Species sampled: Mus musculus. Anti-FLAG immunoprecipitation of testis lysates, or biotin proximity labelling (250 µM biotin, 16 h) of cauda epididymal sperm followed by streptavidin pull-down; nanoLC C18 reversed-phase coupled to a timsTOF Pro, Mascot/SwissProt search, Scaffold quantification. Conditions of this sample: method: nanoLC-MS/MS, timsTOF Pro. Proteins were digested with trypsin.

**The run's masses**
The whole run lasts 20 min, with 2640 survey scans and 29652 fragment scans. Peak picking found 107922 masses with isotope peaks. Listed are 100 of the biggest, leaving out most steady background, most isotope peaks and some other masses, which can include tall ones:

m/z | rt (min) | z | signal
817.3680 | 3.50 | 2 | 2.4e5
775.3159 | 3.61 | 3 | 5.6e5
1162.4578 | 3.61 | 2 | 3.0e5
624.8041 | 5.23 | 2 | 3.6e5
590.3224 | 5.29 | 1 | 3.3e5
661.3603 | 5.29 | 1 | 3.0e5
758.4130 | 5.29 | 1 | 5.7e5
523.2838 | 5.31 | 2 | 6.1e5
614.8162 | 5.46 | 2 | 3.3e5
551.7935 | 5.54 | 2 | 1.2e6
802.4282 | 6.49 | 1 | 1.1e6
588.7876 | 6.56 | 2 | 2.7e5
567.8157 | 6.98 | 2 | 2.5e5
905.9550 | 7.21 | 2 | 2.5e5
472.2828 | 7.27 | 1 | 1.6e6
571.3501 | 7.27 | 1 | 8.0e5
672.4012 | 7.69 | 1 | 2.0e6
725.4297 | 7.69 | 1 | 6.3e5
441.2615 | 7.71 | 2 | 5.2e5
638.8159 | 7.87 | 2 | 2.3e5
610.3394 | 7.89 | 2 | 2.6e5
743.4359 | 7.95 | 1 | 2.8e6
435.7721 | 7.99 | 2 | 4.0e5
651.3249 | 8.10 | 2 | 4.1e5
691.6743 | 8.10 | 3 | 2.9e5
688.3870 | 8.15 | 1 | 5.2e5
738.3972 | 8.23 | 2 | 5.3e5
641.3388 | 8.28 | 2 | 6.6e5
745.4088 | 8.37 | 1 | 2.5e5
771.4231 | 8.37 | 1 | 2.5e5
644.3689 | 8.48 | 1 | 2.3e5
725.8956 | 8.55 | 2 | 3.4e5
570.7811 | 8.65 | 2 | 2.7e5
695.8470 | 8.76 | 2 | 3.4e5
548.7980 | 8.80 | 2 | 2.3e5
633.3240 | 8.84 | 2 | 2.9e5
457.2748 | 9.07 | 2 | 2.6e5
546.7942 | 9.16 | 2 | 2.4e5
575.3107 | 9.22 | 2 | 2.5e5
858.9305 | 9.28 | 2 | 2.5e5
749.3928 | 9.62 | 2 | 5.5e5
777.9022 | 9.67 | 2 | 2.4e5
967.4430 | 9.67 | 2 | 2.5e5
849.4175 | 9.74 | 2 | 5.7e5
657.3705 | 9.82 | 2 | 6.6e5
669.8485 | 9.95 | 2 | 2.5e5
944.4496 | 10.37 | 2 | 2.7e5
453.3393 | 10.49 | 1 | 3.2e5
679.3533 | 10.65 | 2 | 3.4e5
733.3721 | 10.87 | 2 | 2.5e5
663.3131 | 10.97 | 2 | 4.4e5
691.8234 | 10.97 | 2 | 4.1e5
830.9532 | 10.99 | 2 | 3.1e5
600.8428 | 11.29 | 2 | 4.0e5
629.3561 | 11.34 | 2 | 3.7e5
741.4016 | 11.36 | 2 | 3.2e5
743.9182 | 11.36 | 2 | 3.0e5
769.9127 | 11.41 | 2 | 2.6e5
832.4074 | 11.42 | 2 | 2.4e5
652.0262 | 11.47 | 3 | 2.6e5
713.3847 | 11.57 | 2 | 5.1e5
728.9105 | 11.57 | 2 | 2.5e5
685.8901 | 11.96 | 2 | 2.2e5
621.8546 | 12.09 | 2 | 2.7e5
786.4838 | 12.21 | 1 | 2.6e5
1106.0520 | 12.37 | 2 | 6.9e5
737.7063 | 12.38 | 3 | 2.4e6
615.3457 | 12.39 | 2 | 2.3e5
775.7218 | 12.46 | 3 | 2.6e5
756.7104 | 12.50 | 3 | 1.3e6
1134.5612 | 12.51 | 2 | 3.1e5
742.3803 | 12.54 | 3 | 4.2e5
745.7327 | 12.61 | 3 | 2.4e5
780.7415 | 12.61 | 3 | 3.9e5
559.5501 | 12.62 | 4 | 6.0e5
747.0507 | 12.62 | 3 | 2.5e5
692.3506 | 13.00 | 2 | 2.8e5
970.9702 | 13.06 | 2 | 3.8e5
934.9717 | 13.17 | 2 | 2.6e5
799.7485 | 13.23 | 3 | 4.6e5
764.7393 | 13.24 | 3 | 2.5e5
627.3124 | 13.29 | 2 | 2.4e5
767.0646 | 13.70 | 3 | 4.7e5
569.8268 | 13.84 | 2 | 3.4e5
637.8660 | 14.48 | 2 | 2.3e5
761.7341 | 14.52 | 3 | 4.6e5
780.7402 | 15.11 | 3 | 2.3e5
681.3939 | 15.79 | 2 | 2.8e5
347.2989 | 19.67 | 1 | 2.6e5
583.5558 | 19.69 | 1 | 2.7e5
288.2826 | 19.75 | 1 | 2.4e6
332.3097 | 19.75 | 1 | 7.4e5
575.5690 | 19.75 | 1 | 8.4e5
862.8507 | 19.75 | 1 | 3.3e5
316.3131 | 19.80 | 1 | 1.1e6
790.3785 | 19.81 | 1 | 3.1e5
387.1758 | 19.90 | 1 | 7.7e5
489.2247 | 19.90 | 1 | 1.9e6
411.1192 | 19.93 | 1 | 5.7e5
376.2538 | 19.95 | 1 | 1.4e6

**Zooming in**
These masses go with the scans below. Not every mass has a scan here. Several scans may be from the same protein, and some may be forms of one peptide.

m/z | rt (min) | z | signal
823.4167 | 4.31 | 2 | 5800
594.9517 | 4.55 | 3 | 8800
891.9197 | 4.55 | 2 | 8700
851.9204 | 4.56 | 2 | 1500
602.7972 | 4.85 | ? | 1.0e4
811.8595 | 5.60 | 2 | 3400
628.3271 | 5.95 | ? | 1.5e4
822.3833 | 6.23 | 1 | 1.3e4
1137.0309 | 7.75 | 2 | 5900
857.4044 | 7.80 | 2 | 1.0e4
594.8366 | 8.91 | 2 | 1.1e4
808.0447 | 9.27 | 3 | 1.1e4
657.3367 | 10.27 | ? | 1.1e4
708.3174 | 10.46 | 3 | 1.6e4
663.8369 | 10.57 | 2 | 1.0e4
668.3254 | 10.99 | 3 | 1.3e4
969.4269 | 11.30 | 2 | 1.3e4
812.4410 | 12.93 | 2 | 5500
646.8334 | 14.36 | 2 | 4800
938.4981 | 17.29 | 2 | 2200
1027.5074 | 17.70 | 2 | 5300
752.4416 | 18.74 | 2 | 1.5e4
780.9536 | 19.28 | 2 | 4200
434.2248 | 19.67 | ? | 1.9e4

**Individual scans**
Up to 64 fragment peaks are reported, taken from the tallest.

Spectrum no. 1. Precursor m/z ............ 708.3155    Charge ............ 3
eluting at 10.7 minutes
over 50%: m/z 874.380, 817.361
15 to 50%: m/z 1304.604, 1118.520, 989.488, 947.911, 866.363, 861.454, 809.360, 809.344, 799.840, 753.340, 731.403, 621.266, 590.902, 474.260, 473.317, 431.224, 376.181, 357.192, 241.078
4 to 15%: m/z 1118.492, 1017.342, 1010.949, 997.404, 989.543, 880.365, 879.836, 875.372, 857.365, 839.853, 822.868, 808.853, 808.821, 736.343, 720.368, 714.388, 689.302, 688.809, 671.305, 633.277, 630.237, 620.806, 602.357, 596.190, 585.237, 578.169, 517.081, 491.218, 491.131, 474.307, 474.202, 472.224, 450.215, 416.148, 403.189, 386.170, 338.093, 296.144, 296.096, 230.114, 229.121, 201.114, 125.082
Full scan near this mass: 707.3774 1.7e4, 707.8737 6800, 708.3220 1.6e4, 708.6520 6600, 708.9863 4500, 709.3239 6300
Peak assignments: {"b_2": 229.12, "b_3": 376.18, "b_4-H2O": 472.22, "y_4": 473.32, "y_5": 602.36, "y_11++": 688.81, "y_6-NH3": 714.39, "y_6": 731.40, "y_12++": 753.34, "y_13-NH3++": 808.85, "y_13-NH3++ M+1": 809.36, "y_13++": 817.36, "y_14++": 874.38, "y_15++": 947.91, "y_8": 989.49, "y_9": 1118.52}
Sequence: DLFNQEEEEEEEEIRGK (prob. 0.99)
From: Adenylate kinase 7 (Ak7, Q9D2H2)

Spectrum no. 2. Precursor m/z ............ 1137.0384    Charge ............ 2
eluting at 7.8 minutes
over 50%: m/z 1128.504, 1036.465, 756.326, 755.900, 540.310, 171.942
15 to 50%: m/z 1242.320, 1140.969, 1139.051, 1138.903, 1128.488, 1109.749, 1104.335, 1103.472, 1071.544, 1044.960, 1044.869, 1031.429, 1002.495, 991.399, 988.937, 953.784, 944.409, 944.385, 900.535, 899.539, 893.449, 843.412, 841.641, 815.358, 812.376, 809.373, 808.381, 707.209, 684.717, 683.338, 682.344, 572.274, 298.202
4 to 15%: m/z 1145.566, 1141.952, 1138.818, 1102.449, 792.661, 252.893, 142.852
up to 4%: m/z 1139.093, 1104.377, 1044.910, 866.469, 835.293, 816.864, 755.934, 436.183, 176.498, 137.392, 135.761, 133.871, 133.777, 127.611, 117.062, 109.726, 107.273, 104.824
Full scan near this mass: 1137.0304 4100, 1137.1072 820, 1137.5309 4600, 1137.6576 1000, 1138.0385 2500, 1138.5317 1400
Peak assignments: {"b_5": 540.31, "y_5": 572.27, "y_8": 815.36, "b_8": 843.41, "y_10": 1031.43, "y_21++": 1044.96, "parent-NH3++": 1128.50}
Sequence: ALLQNSSEVGATASEGGEGENPR (prob. 0.90)
From: Zinc finger B-box domain-containing protein 1 (Zbbx, Q0P5X5)

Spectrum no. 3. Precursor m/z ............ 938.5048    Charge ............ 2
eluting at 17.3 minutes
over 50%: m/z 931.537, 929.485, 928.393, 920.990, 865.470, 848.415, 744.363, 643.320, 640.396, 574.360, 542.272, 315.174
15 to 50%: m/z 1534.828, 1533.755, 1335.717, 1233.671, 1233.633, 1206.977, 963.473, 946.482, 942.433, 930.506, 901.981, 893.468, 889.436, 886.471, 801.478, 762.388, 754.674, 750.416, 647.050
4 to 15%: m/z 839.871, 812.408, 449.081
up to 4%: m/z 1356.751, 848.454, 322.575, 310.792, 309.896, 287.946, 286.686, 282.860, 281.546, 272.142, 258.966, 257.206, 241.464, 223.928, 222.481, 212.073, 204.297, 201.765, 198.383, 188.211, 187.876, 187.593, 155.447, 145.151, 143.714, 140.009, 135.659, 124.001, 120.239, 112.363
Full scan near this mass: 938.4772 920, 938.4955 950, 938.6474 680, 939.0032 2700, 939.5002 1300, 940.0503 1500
Peak assignments: no assignments
Sequence: unidentified

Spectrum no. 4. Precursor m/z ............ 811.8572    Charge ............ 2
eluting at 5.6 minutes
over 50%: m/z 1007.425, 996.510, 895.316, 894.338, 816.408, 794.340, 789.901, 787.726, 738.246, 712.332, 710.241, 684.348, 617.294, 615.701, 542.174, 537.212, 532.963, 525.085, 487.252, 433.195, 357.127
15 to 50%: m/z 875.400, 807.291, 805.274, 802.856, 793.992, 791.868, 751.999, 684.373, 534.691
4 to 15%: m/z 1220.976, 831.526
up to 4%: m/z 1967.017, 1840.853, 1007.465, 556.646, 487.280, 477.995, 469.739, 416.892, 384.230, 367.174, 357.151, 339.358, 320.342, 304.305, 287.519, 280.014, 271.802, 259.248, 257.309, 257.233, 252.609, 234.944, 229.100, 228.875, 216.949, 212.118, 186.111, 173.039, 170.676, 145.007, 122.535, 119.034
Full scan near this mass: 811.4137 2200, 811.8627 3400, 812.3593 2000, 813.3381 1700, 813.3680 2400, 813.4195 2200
Peak assignments: {"b_5": 487.25, "parent-H2O++": 802.86, "b_8": 816.41, "y_8": 894.34, "y_9": 1007.43}
Sequence: LANSTEISPDGC[+57.0215]AC[+57.0215]K (prob. 0.90)
From: RNA helicase Mov10l1 (Mov10l1, Q99MV5)

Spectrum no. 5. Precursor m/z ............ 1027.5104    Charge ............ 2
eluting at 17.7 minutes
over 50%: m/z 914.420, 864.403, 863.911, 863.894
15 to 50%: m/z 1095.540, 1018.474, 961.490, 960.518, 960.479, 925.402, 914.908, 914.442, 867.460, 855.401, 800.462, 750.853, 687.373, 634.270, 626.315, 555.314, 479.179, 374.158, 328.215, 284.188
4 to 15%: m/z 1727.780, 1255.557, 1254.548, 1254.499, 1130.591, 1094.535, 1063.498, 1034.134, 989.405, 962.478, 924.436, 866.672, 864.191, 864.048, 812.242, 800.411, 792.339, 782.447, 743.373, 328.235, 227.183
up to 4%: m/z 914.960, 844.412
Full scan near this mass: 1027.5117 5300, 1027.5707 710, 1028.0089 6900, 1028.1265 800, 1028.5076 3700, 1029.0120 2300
Peak assignments: {"int(SDEF)": 479.18, "y_13++": 750.85, "b_7-H2O": 782.45, "b_7": 800.46, "y_15-NH3++": 855.40, "y_15++": 863.91, "y_16++": 914.42, "y_8": 924.44, "b_8": 960.48, "y_10": 1094.54, "b_10": 1130.59, "y_11": 1254.55, "y_11 M+1": 1255.56}
Sequence: LITPEFVC[+57.0215]GLDASDEFLK (prob. 0.90)
From: Adenylate kinase 7 (Ak7, Q9D2H2)

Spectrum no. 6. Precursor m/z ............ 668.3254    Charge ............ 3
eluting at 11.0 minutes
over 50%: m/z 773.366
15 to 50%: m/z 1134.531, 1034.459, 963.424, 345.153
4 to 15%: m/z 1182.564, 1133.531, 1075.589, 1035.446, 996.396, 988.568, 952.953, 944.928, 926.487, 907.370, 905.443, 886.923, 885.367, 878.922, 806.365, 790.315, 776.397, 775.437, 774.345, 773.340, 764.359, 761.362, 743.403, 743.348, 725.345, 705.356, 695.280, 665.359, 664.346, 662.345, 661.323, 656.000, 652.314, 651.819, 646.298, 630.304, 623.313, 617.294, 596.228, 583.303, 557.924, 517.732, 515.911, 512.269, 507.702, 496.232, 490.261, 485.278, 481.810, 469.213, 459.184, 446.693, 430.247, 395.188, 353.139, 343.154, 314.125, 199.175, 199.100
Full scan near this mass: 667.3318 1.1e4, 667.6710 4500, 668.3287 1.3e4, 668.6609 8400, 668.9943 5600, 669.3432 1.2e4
Peak assignments: {"b_3": 345.15, "int(PESVV)": 512.27, "y_9++": 517.73, "int(PESVVA)": 583.30, "y_12-NH3++": 651.82, "y_14-H2O++": 764.36, "y_14++": 773.37, "y_16++": 886.92, "y_8": 963.42, "y_9": 1034.46, "y_10": 1133.53}
Sequence: VMNLPESVVAGTHYSQDR (prob. 0.90)
From: Adenylate kinase 7 (Ak7, Q9D2H2)

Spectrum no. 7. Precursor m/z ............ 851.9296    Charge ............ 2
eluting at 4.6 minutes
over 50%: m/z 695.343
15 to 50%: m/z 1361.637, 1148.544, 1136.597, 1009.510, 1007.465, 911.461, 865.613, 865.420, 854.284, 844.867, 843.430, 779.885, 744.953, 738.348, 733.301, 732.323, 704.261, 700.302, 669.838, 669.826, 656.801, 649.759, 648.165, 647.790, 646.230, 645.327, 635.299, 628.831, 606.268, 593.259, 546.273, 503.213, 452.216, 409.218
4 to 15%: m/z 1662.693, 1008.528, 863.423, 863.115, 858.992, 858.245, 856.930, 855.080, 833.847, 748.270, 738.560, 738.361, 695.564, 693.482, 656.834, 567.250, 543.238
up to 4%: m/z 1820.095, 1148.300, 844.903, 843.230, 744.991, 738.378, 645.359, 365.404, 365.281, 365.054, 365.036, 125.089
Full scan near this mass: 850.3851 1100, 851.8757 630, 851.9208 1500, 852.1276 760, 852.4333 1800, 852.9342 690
Peak assignments: {"y_3": 409.22, "b_4": 452.22, "b_5": 567.25, "y_13++": 669.84, "b_6": 695.34, "y_14++": 738.36, "parent-NH3++": 843.43, "y_9": 911.46, "y_10": 1008.53, "y_11": 1136.60}
Sequence: [+57.0215]-VAHSDKPGSTSAVSFR (prob. 0.35)
From: Vesicle-associated membrane protein-associated protein A (Vapa, Q9WV55), if the peptide is right

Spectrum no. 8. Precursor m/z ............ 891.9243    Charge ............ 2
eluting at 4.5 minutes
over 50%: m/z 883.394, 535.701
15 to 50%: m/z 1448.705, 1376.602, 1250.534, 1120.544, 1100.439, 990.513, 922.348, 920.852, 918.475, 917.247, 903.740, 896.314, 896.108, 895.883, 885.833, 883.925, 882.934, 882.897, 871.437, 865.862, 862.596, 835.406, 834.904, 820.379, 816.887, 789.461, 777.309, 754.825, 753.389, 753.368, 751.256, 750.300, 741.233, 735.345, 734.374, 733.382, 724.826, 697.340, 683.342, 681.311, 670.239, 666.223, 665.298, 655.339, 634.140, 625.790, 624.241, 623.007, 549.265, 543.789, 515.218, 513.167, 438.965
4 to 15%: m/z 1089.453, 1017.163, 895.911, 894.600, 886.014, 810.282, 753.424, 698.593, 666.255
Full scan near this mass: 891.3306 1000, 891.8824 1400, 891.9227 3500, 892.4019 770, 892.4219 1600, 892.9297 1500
Peak assignments: {"b_5": 549.27, "b_11++": 625.79, "y_6": 733.38, "y_13++": 753.37, "b_13++": 754.83, "y_14++": 834.90, "y_14++ M+1": 835.41, "parent-H2O++": 882.93, "parent-NH3++": 883.39, "y_8": 990.51, "b_11": 1250.53, "y_12": 1448.71}
Sequence: NYGLTDEEKAEEEKK (prob. 0.98)
From: Adenylate kinase 7 (Ak7, Q9D2H2)

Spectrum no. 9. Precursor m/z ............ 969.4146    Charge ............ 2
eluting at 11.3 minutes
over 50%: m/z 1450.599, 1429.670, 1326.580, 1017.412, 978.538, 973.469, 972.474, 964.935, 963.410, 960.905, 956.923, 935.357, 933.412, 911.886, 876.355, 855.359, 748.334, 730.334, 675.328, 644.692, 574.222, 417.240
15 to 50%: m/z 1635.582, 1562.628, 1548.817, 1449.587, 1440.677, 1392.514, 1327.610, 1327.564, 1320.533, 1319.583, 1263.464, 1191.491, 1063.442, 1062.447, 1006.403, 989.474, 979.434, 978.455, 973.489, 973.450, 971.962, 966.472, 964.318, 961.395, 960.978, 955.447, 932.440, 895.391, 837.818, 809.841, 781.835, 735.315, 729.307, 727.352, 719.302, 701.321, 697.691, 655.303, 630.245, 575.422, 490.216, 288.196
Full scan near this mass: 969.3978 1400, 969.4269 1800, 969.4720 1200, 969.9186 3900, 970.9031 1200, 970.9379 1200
Against scan 1, this peptide measures about 185.11 Da lighter. Moved by the same mass, divided by the ion's charge: that scan's y_5 to 417.24 (y_3 here), y_9 to 933.41 (y_7 here), y_14++ to 781.84 (y_12++ here), y_15++ to 855.36 (y_13++ here).
Peak assignments: {"y_2": 288.20, "y_3": 417.24, "b_4": 490.22, "y_5": 675.33, "b_6-H2O": 729.31, "y_12++": 781.84, "y_13++": 855.36, "b_7": 876.36, "y_14++": 911.89, "y_7": 933.41, "parent-NH3++": 960.91, "y_8": 1062.45, "y_9": 1191.49, "y_10": 1320.53, "b_11": 1392.51, "y_12": 1562.63}
Sequence: DLFNQEEEEEEEEIR (prob. 0.99)
From: Adenylate kinase 7 (Ak7, Q9D2H2)

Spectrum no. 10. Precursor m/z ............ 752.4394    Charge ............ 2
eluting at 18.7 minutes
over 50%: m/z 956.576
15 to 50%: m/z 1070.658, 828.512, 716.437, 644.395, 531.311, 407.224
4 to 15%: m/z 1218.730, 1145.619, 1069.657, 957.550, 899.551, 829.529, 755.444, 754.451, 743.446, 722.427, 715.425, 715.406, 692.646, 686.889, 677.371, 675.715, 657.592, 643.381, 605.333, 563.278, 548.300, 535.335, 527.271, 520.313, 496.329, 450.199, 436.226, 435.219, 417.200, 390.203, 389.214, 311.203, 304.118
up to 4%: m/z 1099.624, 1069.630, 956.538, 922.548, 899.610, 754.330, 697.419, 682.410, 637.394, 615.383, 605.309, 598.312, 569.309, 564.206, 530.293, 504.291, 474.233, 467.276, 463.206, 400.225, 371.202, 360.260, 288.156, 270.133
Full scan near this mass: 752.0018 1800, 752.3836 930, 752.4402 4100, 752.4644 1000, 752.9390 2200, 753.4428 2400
Peak assignments: {"b_3": 288.16, "int(FIGA)": 389.21, "a_4": 407.22, "b_4": 435.22, "a_5": 520.31, "b_5-H2O": 530.29, "y_5": 531.31, "y_11++": 535.34, "b_5": 548.30, "b_6": 605.33, "y_13-H2O++": 643.38, "y_6": 644.40, "y_14-H2O++": 686.89, "y_7-H2O": 697.42, "y_7": 715.43, "parent-H2O++": 743.45, "y_8": 828.51, "y_9": 899.55, "y_10": 956.58, "y_11": 1069.66, "y_11 M+1": 1070.66, "b_12": 1145.62}
Sequence: LSSFIGAIAIGDLVK (prob. 0.99)
From: T-complex protein 1 subunit beta (Cct2, P80314)

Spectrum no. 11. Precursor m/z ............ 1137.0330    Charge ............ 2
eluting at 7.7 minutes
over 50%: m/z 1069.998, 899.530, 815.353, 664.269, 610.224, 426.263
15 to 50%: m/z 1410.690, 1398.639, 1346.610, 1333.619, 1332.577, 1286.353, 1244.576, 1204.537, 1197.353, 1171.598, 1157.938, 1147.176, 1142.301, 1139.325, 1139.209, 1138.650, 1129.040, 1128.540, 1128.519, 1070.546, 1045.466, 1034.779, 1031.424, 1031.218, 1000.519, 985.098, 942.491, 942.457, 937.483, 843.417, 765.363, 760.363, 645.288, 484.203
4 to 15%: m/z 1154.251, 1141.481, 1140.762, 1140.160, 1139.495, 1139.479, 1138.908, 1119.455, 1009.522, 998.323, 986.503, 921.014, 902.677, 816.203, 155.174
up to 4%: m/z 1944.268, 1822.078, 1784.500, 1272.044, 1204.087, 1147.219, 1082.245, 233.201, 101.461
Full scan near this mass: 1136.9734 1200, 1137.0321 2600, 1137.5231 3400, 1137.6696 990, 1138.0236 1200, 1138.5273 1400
The same precursor as scan 2 and at about the same time. Recurring here: that scan's b_8, y_8 and y_10.
Peak assignments: {"b_4": 426.26, "y_8": 815.35, "b_8": 843.42, "b_9": 942.49, "y_10": 1031.42, "b_11": 1070.55, "parent-NH3++": 1128.52, "b_12": 1171.60}
Sequence: ALLQNSSEVGATASEGGEGENPR (prob. 0.90)
From: Zinc finger B-box domain-containing protein 1 (Zbbx, Q0P5X5)

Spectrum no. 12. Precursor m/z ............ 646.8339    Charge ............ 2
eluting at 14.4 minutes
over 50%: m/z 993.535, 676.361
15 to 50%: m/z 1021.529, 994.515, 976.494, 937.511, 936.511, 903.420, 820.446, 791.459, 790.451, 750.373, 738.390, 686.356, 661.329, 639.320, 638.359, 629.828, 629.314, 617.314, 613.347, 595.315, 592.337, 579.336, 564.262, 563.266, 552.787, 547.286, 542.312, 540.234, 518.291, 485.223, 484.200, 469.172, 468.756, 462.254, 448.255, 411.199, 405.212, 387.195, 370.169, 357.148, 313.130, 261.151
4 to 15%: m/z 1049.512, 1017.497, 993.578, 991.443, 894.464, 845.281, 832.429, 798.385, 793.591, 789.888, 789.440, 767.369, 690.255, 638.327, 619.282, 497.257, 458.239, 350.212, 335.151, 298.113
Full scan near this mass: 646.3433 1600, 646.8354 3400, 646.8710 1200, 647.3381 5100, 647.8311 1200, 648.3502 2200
Peak assignments: {"b_3": 357.15, "y_4": 448.26, "y_8++": 468.76, "y_10-NH3++": 552.79, "b_5": 617.31, "parent-NH3++": 638.33, "y_6": 676.36, "y_7": 789.44, "y_8": 936.51, "y_9-NH3": 976.49, "y_9": 993.54, "b_9": 1049.51}
Sequence: [+57.0215]-NQGFILDGFPK (prob. 0.75)
From: Adenylate kinase 7 (Ak7, Q9D2H2), if the peptide is right

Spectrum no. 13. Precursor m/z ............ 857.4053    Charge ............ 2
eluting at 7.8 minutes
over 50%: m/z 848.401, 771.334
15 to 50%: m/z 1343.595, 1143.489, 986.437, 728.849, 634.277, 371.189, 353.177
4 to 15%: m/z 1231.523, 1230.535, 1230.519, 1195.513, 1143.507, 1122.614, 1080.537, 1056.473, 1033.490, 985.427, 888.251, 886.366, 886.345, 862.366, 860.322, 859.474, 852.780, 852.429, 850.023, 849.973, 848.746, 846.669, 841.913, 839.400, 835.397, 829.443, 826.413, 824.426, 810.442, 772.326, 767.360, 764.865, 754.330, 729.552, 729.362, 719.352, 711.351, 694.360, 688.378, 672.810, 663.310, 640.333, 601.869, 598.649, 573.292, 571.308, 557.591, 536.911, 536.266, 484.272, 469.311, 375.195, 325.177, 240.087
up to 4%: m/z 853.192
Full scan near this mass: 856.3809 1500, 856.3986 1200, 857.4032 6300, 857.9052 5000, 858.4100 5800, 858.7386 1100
Peak assignments: {"b_3-H2O": 353.18, "b_3": 371.19, "y_3": 375.20, "b_4": 484.27, "b_5": 571.31, "y_6": 634.28, "b_6-H2O": 640.33, "y_13-H2O++": 663.31, "y_14++": 728.85, "y_7": 771.33, "b_8-H2O": 810.44, "parent-H2O++": 848.40, "y_8": 886.37, "y_9": 985.43, "y_10": 1056.47, "b_10": 1080.54, "y_11": 1143.51, "y_12": 1230.54, "y_13": 1343.60}
Sequence: [+57.0215]-EALLSSAVDHGSDEAR (prob. 0.60); alternatively E[+57.0215]ALLSSAVDHGSDEAR (prob. 0.10)
Positional isomers that this scan does not fully resolve.
From: T-complex protein 1 subunit beta (Cct2, P80314), if the peptide is right

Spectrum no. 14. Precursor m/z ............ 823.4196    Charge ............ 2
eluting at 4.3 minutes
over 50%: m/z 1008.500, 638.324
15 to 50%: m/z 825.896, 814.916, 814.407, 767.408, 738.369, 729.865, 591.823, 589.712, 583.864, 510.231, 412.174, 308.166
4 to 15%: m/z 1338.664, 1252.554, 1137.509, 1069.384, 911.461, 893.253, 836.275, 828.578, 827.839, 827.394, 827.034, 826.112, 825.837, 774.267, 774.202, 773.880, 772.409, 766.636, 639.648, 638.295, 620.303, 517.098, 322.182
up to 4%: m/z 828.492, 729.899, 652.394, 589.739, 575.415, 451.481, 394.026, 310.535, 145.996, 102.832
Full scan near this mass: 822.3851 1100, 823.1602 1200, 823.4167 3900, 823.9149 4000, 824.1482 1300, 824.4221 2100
Peak assignments: {"b_3": 308.17, "y_2": 322.18, "b_5": 510.23, "b_6-H2O": 620.30, "b_6": 638.32, "y_14-NH3++": 729.87, "y_14++": 738.37, "y_7": 767.41, "y_15++": 773.88, "parent-H2O++": 814.41, "parent-NH3++": 814.92, "y_9": 911.46, "y_10": 1008.50, "y_13": 1338.66}
Sequence: VAHSDKPGSTSAVSFR (prob. 0.99)
From: Vesicle-associated membrane protein-associated protein A (Vapa, Q9WV55)

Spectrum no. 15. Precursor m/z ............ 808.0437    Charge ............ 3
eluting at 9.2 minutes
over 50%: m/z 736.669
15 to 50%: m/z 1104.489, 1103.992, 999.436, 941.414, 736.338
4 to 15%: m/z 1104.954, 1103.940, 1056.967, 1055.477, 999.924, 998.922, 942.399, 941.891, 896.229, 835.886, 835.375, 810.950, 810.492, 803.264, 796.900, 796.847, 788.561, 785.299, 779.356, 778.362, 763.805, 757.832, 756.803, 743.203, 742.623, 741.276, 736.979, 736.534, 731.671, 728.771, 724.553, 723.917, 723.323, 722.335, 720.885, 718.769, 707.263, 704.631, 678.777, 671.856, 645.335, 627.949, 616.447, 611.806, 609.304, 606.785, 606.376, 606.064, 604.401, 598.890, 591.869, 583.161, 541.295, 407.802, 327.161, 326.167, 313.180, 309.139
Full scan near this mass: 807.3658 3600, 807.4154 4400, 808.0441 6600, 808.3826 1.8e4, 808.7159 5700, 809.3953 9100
Peak assignments: {"b_3": 313.18, "int(PLD)": 326.17, "b_5": 541.30, "y_9++": 606.79, "y_4": 609.30, "b_7-NH3": 736.34, "b_14++": 778.36, "y_13++": 835.38, "y_15++": 941.41, "y_16++": 998.92, "y_17++": 1055.48, "y_18++": 1103.99, "y_18++ M+1": 1104.49}
Sequence: SKPLDPDDNEVPFTEEDYRR (prob. 0.90)
From: Adenylate kinase 7 (Ak7, Q9D2H2)

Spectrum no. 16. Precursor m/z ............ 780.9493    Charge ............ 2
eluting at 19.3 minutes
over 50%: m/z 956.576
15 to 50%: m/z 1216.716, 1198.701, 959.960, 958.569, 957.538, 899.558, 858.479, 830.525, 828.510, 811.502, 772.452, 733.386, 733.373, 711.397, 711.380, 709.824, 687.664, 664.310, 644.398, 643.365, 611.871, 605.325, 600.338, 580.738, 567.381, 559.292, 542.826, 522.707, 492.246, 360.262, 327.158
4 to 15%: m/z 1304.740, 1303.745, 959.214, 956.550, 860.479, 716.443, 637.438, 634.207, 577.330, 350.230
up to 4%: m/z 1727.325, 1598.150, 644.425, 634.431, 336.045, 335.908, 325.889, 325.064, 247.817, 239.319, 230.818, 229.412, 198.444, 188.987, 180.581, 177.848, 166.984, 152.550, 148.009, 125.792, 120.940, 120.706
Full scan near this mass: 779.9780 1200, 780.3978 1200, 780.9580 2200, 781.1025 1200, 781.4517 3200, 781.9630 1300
Against scan 10, this peptide measures about 57.02 Da heavier. Shared peaks include scan 10's y_6, y_8, y_9 and y_10. Moved by the same mass: that scan's b_4 to 492.25, b_5 to 605.33.
Peak assignments: {"b_4": 492.25, "a_5": 577.33, "b_5": 605.33, "y_6": 644.40, "b_7": 733.39, "parent-NH3++": 772.45, "y_8-NH3": 811.50, "y_8": 828.51, "y_9": 899.56, "y_10": 956.58, "y_12-H2O": 1198.70, "y_12": 1216.72, "y_13": 1303.75, "y_13 M+1": 1304.74}
Sequence: [+57.0215]-LSSFIGAIAIGDLVK (prob. 0.75)
From: T-complex protein 1 subunit beta (Cct2, P80314), if the peptide is right

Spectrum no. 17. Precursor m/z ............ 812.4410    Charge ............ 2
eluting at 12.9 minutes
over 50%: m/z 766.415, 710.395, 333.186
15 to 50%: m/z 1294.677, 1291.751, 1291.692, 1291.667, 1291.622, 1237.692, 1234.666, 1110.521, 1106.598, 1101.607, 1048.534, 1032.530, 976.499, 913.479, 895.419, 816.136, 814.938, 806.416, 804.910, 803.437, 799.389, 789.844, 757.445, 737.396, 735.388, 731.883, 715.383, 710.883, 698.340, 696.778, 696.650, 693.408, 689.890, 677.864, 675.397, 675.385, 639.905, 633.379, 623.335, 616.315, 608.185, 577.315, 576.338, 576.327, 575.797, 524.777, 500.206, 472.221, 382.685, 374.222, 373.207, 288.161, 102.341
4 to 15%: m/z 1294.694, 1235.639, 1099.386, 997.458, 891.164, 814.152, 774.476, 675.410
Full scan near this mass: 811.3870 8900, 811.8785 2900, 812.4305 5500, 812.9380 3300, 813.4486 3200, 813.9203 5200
Peak assignments: {"b_2": 333.19, "b_9++": 524.78, "y_5": 576.34, "b_5-H2O": 616.32, "y_6": 675.40, "y_13++": 710.40, "b_6": 735.39, "y_7-NH3": 757.45, "y_7": 774.48, "parent-H2O++": 803.44, "b_9": 1048.53, "y_11": 1234.67, "y_12": 1291.69}
Sequence: [+57.0215]-FKGPFTDVVTTNLK (prob. 0.90)
From: Vesicle-associated membrane protein-associated protein A (Vapa, Q9WV55)

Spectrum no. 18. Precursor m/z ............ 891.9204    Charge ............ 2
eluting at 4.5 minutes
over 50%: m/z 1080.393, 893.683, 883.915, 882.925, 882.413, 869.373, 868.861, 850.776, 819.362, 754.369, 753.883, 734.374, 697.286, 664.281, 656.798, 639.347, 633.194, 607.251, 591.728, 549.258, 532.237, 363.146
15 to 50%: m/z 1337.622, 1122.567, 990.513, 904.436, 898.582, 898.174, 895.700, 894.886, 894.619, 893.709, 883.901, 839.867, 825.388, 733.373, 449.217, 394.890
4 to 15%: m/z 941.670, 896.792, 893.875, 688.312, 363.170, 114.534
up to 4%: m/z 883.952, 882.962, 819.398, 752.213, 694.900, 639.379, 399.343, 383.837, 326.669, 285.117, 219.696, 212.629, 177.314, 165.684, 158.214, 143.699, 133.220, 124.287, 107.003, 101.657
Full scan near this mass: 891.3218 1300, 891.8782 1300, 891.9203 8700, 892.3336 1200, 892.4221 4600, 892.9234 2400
The same precursor as scan 8 and at about the same time. Shared peaks include scan 8's b_5, y_6 and y_8.
Peak assignments: {"b_5-NH3": 532.24, "b_5": 549.26, "b_6": 664.28, "y_6": 733.37, "parent-H2O++": 882.93, "y_8": 990.51}
Sequence: NYGLTDEEKAEEEKK (prob. 0.90)
From: Adenylate kinase 7 (Ak7, Q9D2H2)

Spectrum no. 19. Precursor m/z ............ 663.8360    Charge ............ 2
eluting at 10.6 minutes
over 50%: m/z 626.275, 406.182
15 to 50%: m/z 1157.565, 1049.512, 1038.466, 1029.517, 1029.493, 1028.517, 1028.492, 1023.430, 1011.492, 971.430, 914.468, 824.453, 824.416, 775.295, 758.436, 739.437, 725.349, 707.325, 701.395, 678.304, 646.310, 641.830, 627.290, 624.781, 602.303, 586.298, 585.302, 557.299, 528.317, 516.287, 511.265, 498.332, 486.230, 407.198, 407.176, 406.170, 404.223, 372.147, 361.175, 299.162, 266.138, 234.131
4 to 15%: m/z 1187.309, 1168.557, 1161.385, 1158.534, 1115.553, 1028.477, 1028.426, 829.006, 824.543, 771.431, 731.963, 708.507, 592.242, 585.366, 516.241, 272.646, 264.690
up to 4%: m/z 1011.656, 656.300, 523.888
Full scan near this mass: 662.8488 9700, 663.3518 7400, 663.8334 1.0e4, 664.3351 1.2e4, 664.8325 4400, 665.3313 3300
Peak assignments: no assignments
Sequence: unknown

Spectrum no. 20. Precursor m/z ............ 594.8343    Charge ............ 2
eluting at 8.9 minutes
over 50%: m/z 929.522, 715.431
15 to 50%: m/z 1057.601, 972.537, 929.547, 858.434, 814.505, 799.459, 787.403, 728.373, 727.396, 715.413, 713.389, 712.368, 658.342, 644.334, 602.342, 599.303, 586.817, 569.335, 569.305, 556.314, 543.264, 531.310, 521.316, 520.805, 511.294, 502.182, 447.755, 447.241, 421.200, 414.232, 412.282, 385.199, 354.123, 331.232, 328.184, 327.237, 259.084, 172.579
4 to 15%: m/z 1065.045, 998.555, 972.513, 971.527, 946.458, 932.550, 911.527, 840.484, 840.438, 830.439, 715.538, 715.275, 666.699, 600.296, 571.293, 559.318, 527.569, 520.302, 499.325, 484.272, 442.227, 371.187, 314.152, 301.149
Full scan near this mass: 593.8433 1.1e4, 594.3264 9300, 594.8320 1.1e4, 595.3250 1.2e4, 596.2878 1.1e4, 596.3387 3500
Peak assignments: {"int(DVI)": 328.18, "y_3": 331.23, "b_7-H2O++": 385.20, "b_8-NH3++": 421.20, "y_10-H2O++": 520.30, "y_10-NH3++": 520.81, "y_5": 531.31, "b_5-H2O": 569.31, "y_6": 602.34, "y_7": 715.43, "b_7": 787.40, "y_8": 814.51, "a_8": 830.44, "b_8-H2O": 840.44, "b_8": 858.43, "y_9-H2O": 911.53, "y_9": 929.52, "b_9": 971.53, "y_10": 1057.60}
Sequence: MKDVIAEAIAK (prob. 0.99)
From: Adenylate kinase 7 (Ak7, Q9D2H2)

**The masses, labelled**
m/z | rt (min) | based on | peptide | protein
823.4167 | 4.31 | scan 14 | VAHSDKPGSTSAVSFR | Vapa
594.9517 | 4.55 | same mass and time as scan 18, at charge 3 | NYGLTDEEKAEEEKK | Ak7
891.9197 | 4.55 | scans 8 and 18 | NYGLTDEEKAEEEKK | Ak7
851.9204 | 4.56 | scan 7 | [+57.0215]-VAHSDKPGSTSAVSFR (only a guess) | Vapa, if the peptide is right
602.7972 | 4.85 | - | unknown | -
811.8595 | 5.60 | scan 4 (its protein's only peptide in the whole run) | LANSTEISPDGC[+57.0215]AC[+57.0215]K | Mov10l1 (rests on one peptide)
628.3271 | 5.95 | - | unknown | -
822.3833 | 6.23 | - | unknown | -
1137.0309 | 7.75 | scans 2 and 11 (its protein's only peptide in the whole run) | ALLQNSSEVGATASEGGEGENPR | Zbbx (rests on one peptide)
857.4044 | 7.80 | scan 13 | [+57.0215]-EALLSSAVDHGSDEAR (uncertain) | Cct2, if the peptide is right
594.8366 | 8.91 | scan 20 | MKDVIAEAIAK | Ak7
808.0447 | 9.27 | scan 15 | SKPLDPDDNEVPFTEEDYRR | Ak7
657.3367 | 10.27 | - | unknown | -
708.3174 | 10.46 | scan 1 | DLFNQEEEEEEEEIRGK | Ak7
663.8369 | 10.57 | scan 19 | unknown | -
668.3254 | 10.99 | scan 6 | VMNLPESVVAGTHYSQDR | Ak7
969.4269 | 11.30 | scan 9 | DLFNQEEEEEEEEIR | Ak7
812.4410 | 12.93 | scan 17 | [+57.0215]-FKGPFTDVVTTNLK | Vapa
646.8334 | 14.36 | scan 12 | [+57.0215]-NQGFILDGFPK (uncertain) | Ak7, if the peptide is right
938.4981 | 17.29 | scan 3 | unknown | -
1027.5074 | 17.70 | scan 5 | LITPEFVC[+57.0215]GLDASDEFLK | Ak7
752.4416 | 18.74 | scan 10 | LSSFIGAIAIGDLVK | Cct2
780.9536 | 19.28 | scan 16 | [+57.0215]-LSSFIGAIAIGDLVK (uncertain) | Cct2, if the peptide is right
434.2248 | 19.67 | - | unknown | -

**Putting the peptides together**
- Scans 1, 5, 6, 8, 9, 15, 18 and 20: 7 peptides of Adenylate kinase 7 (Ak7, Q9D2H2). These scans cover residues 52-71, 289-299, 383-399, 406-423, 426-443 and 501-515 of its 614 residues. Scan 12 may belong here too.
- Scans 14 and 17: 2 peptides of Vesicle-associated membrane protein-associated protein A (Vapa, Q9WV55). These scans cover residues 25-38 and 206-221 of its 249 residues. Scan 7 may belong here too.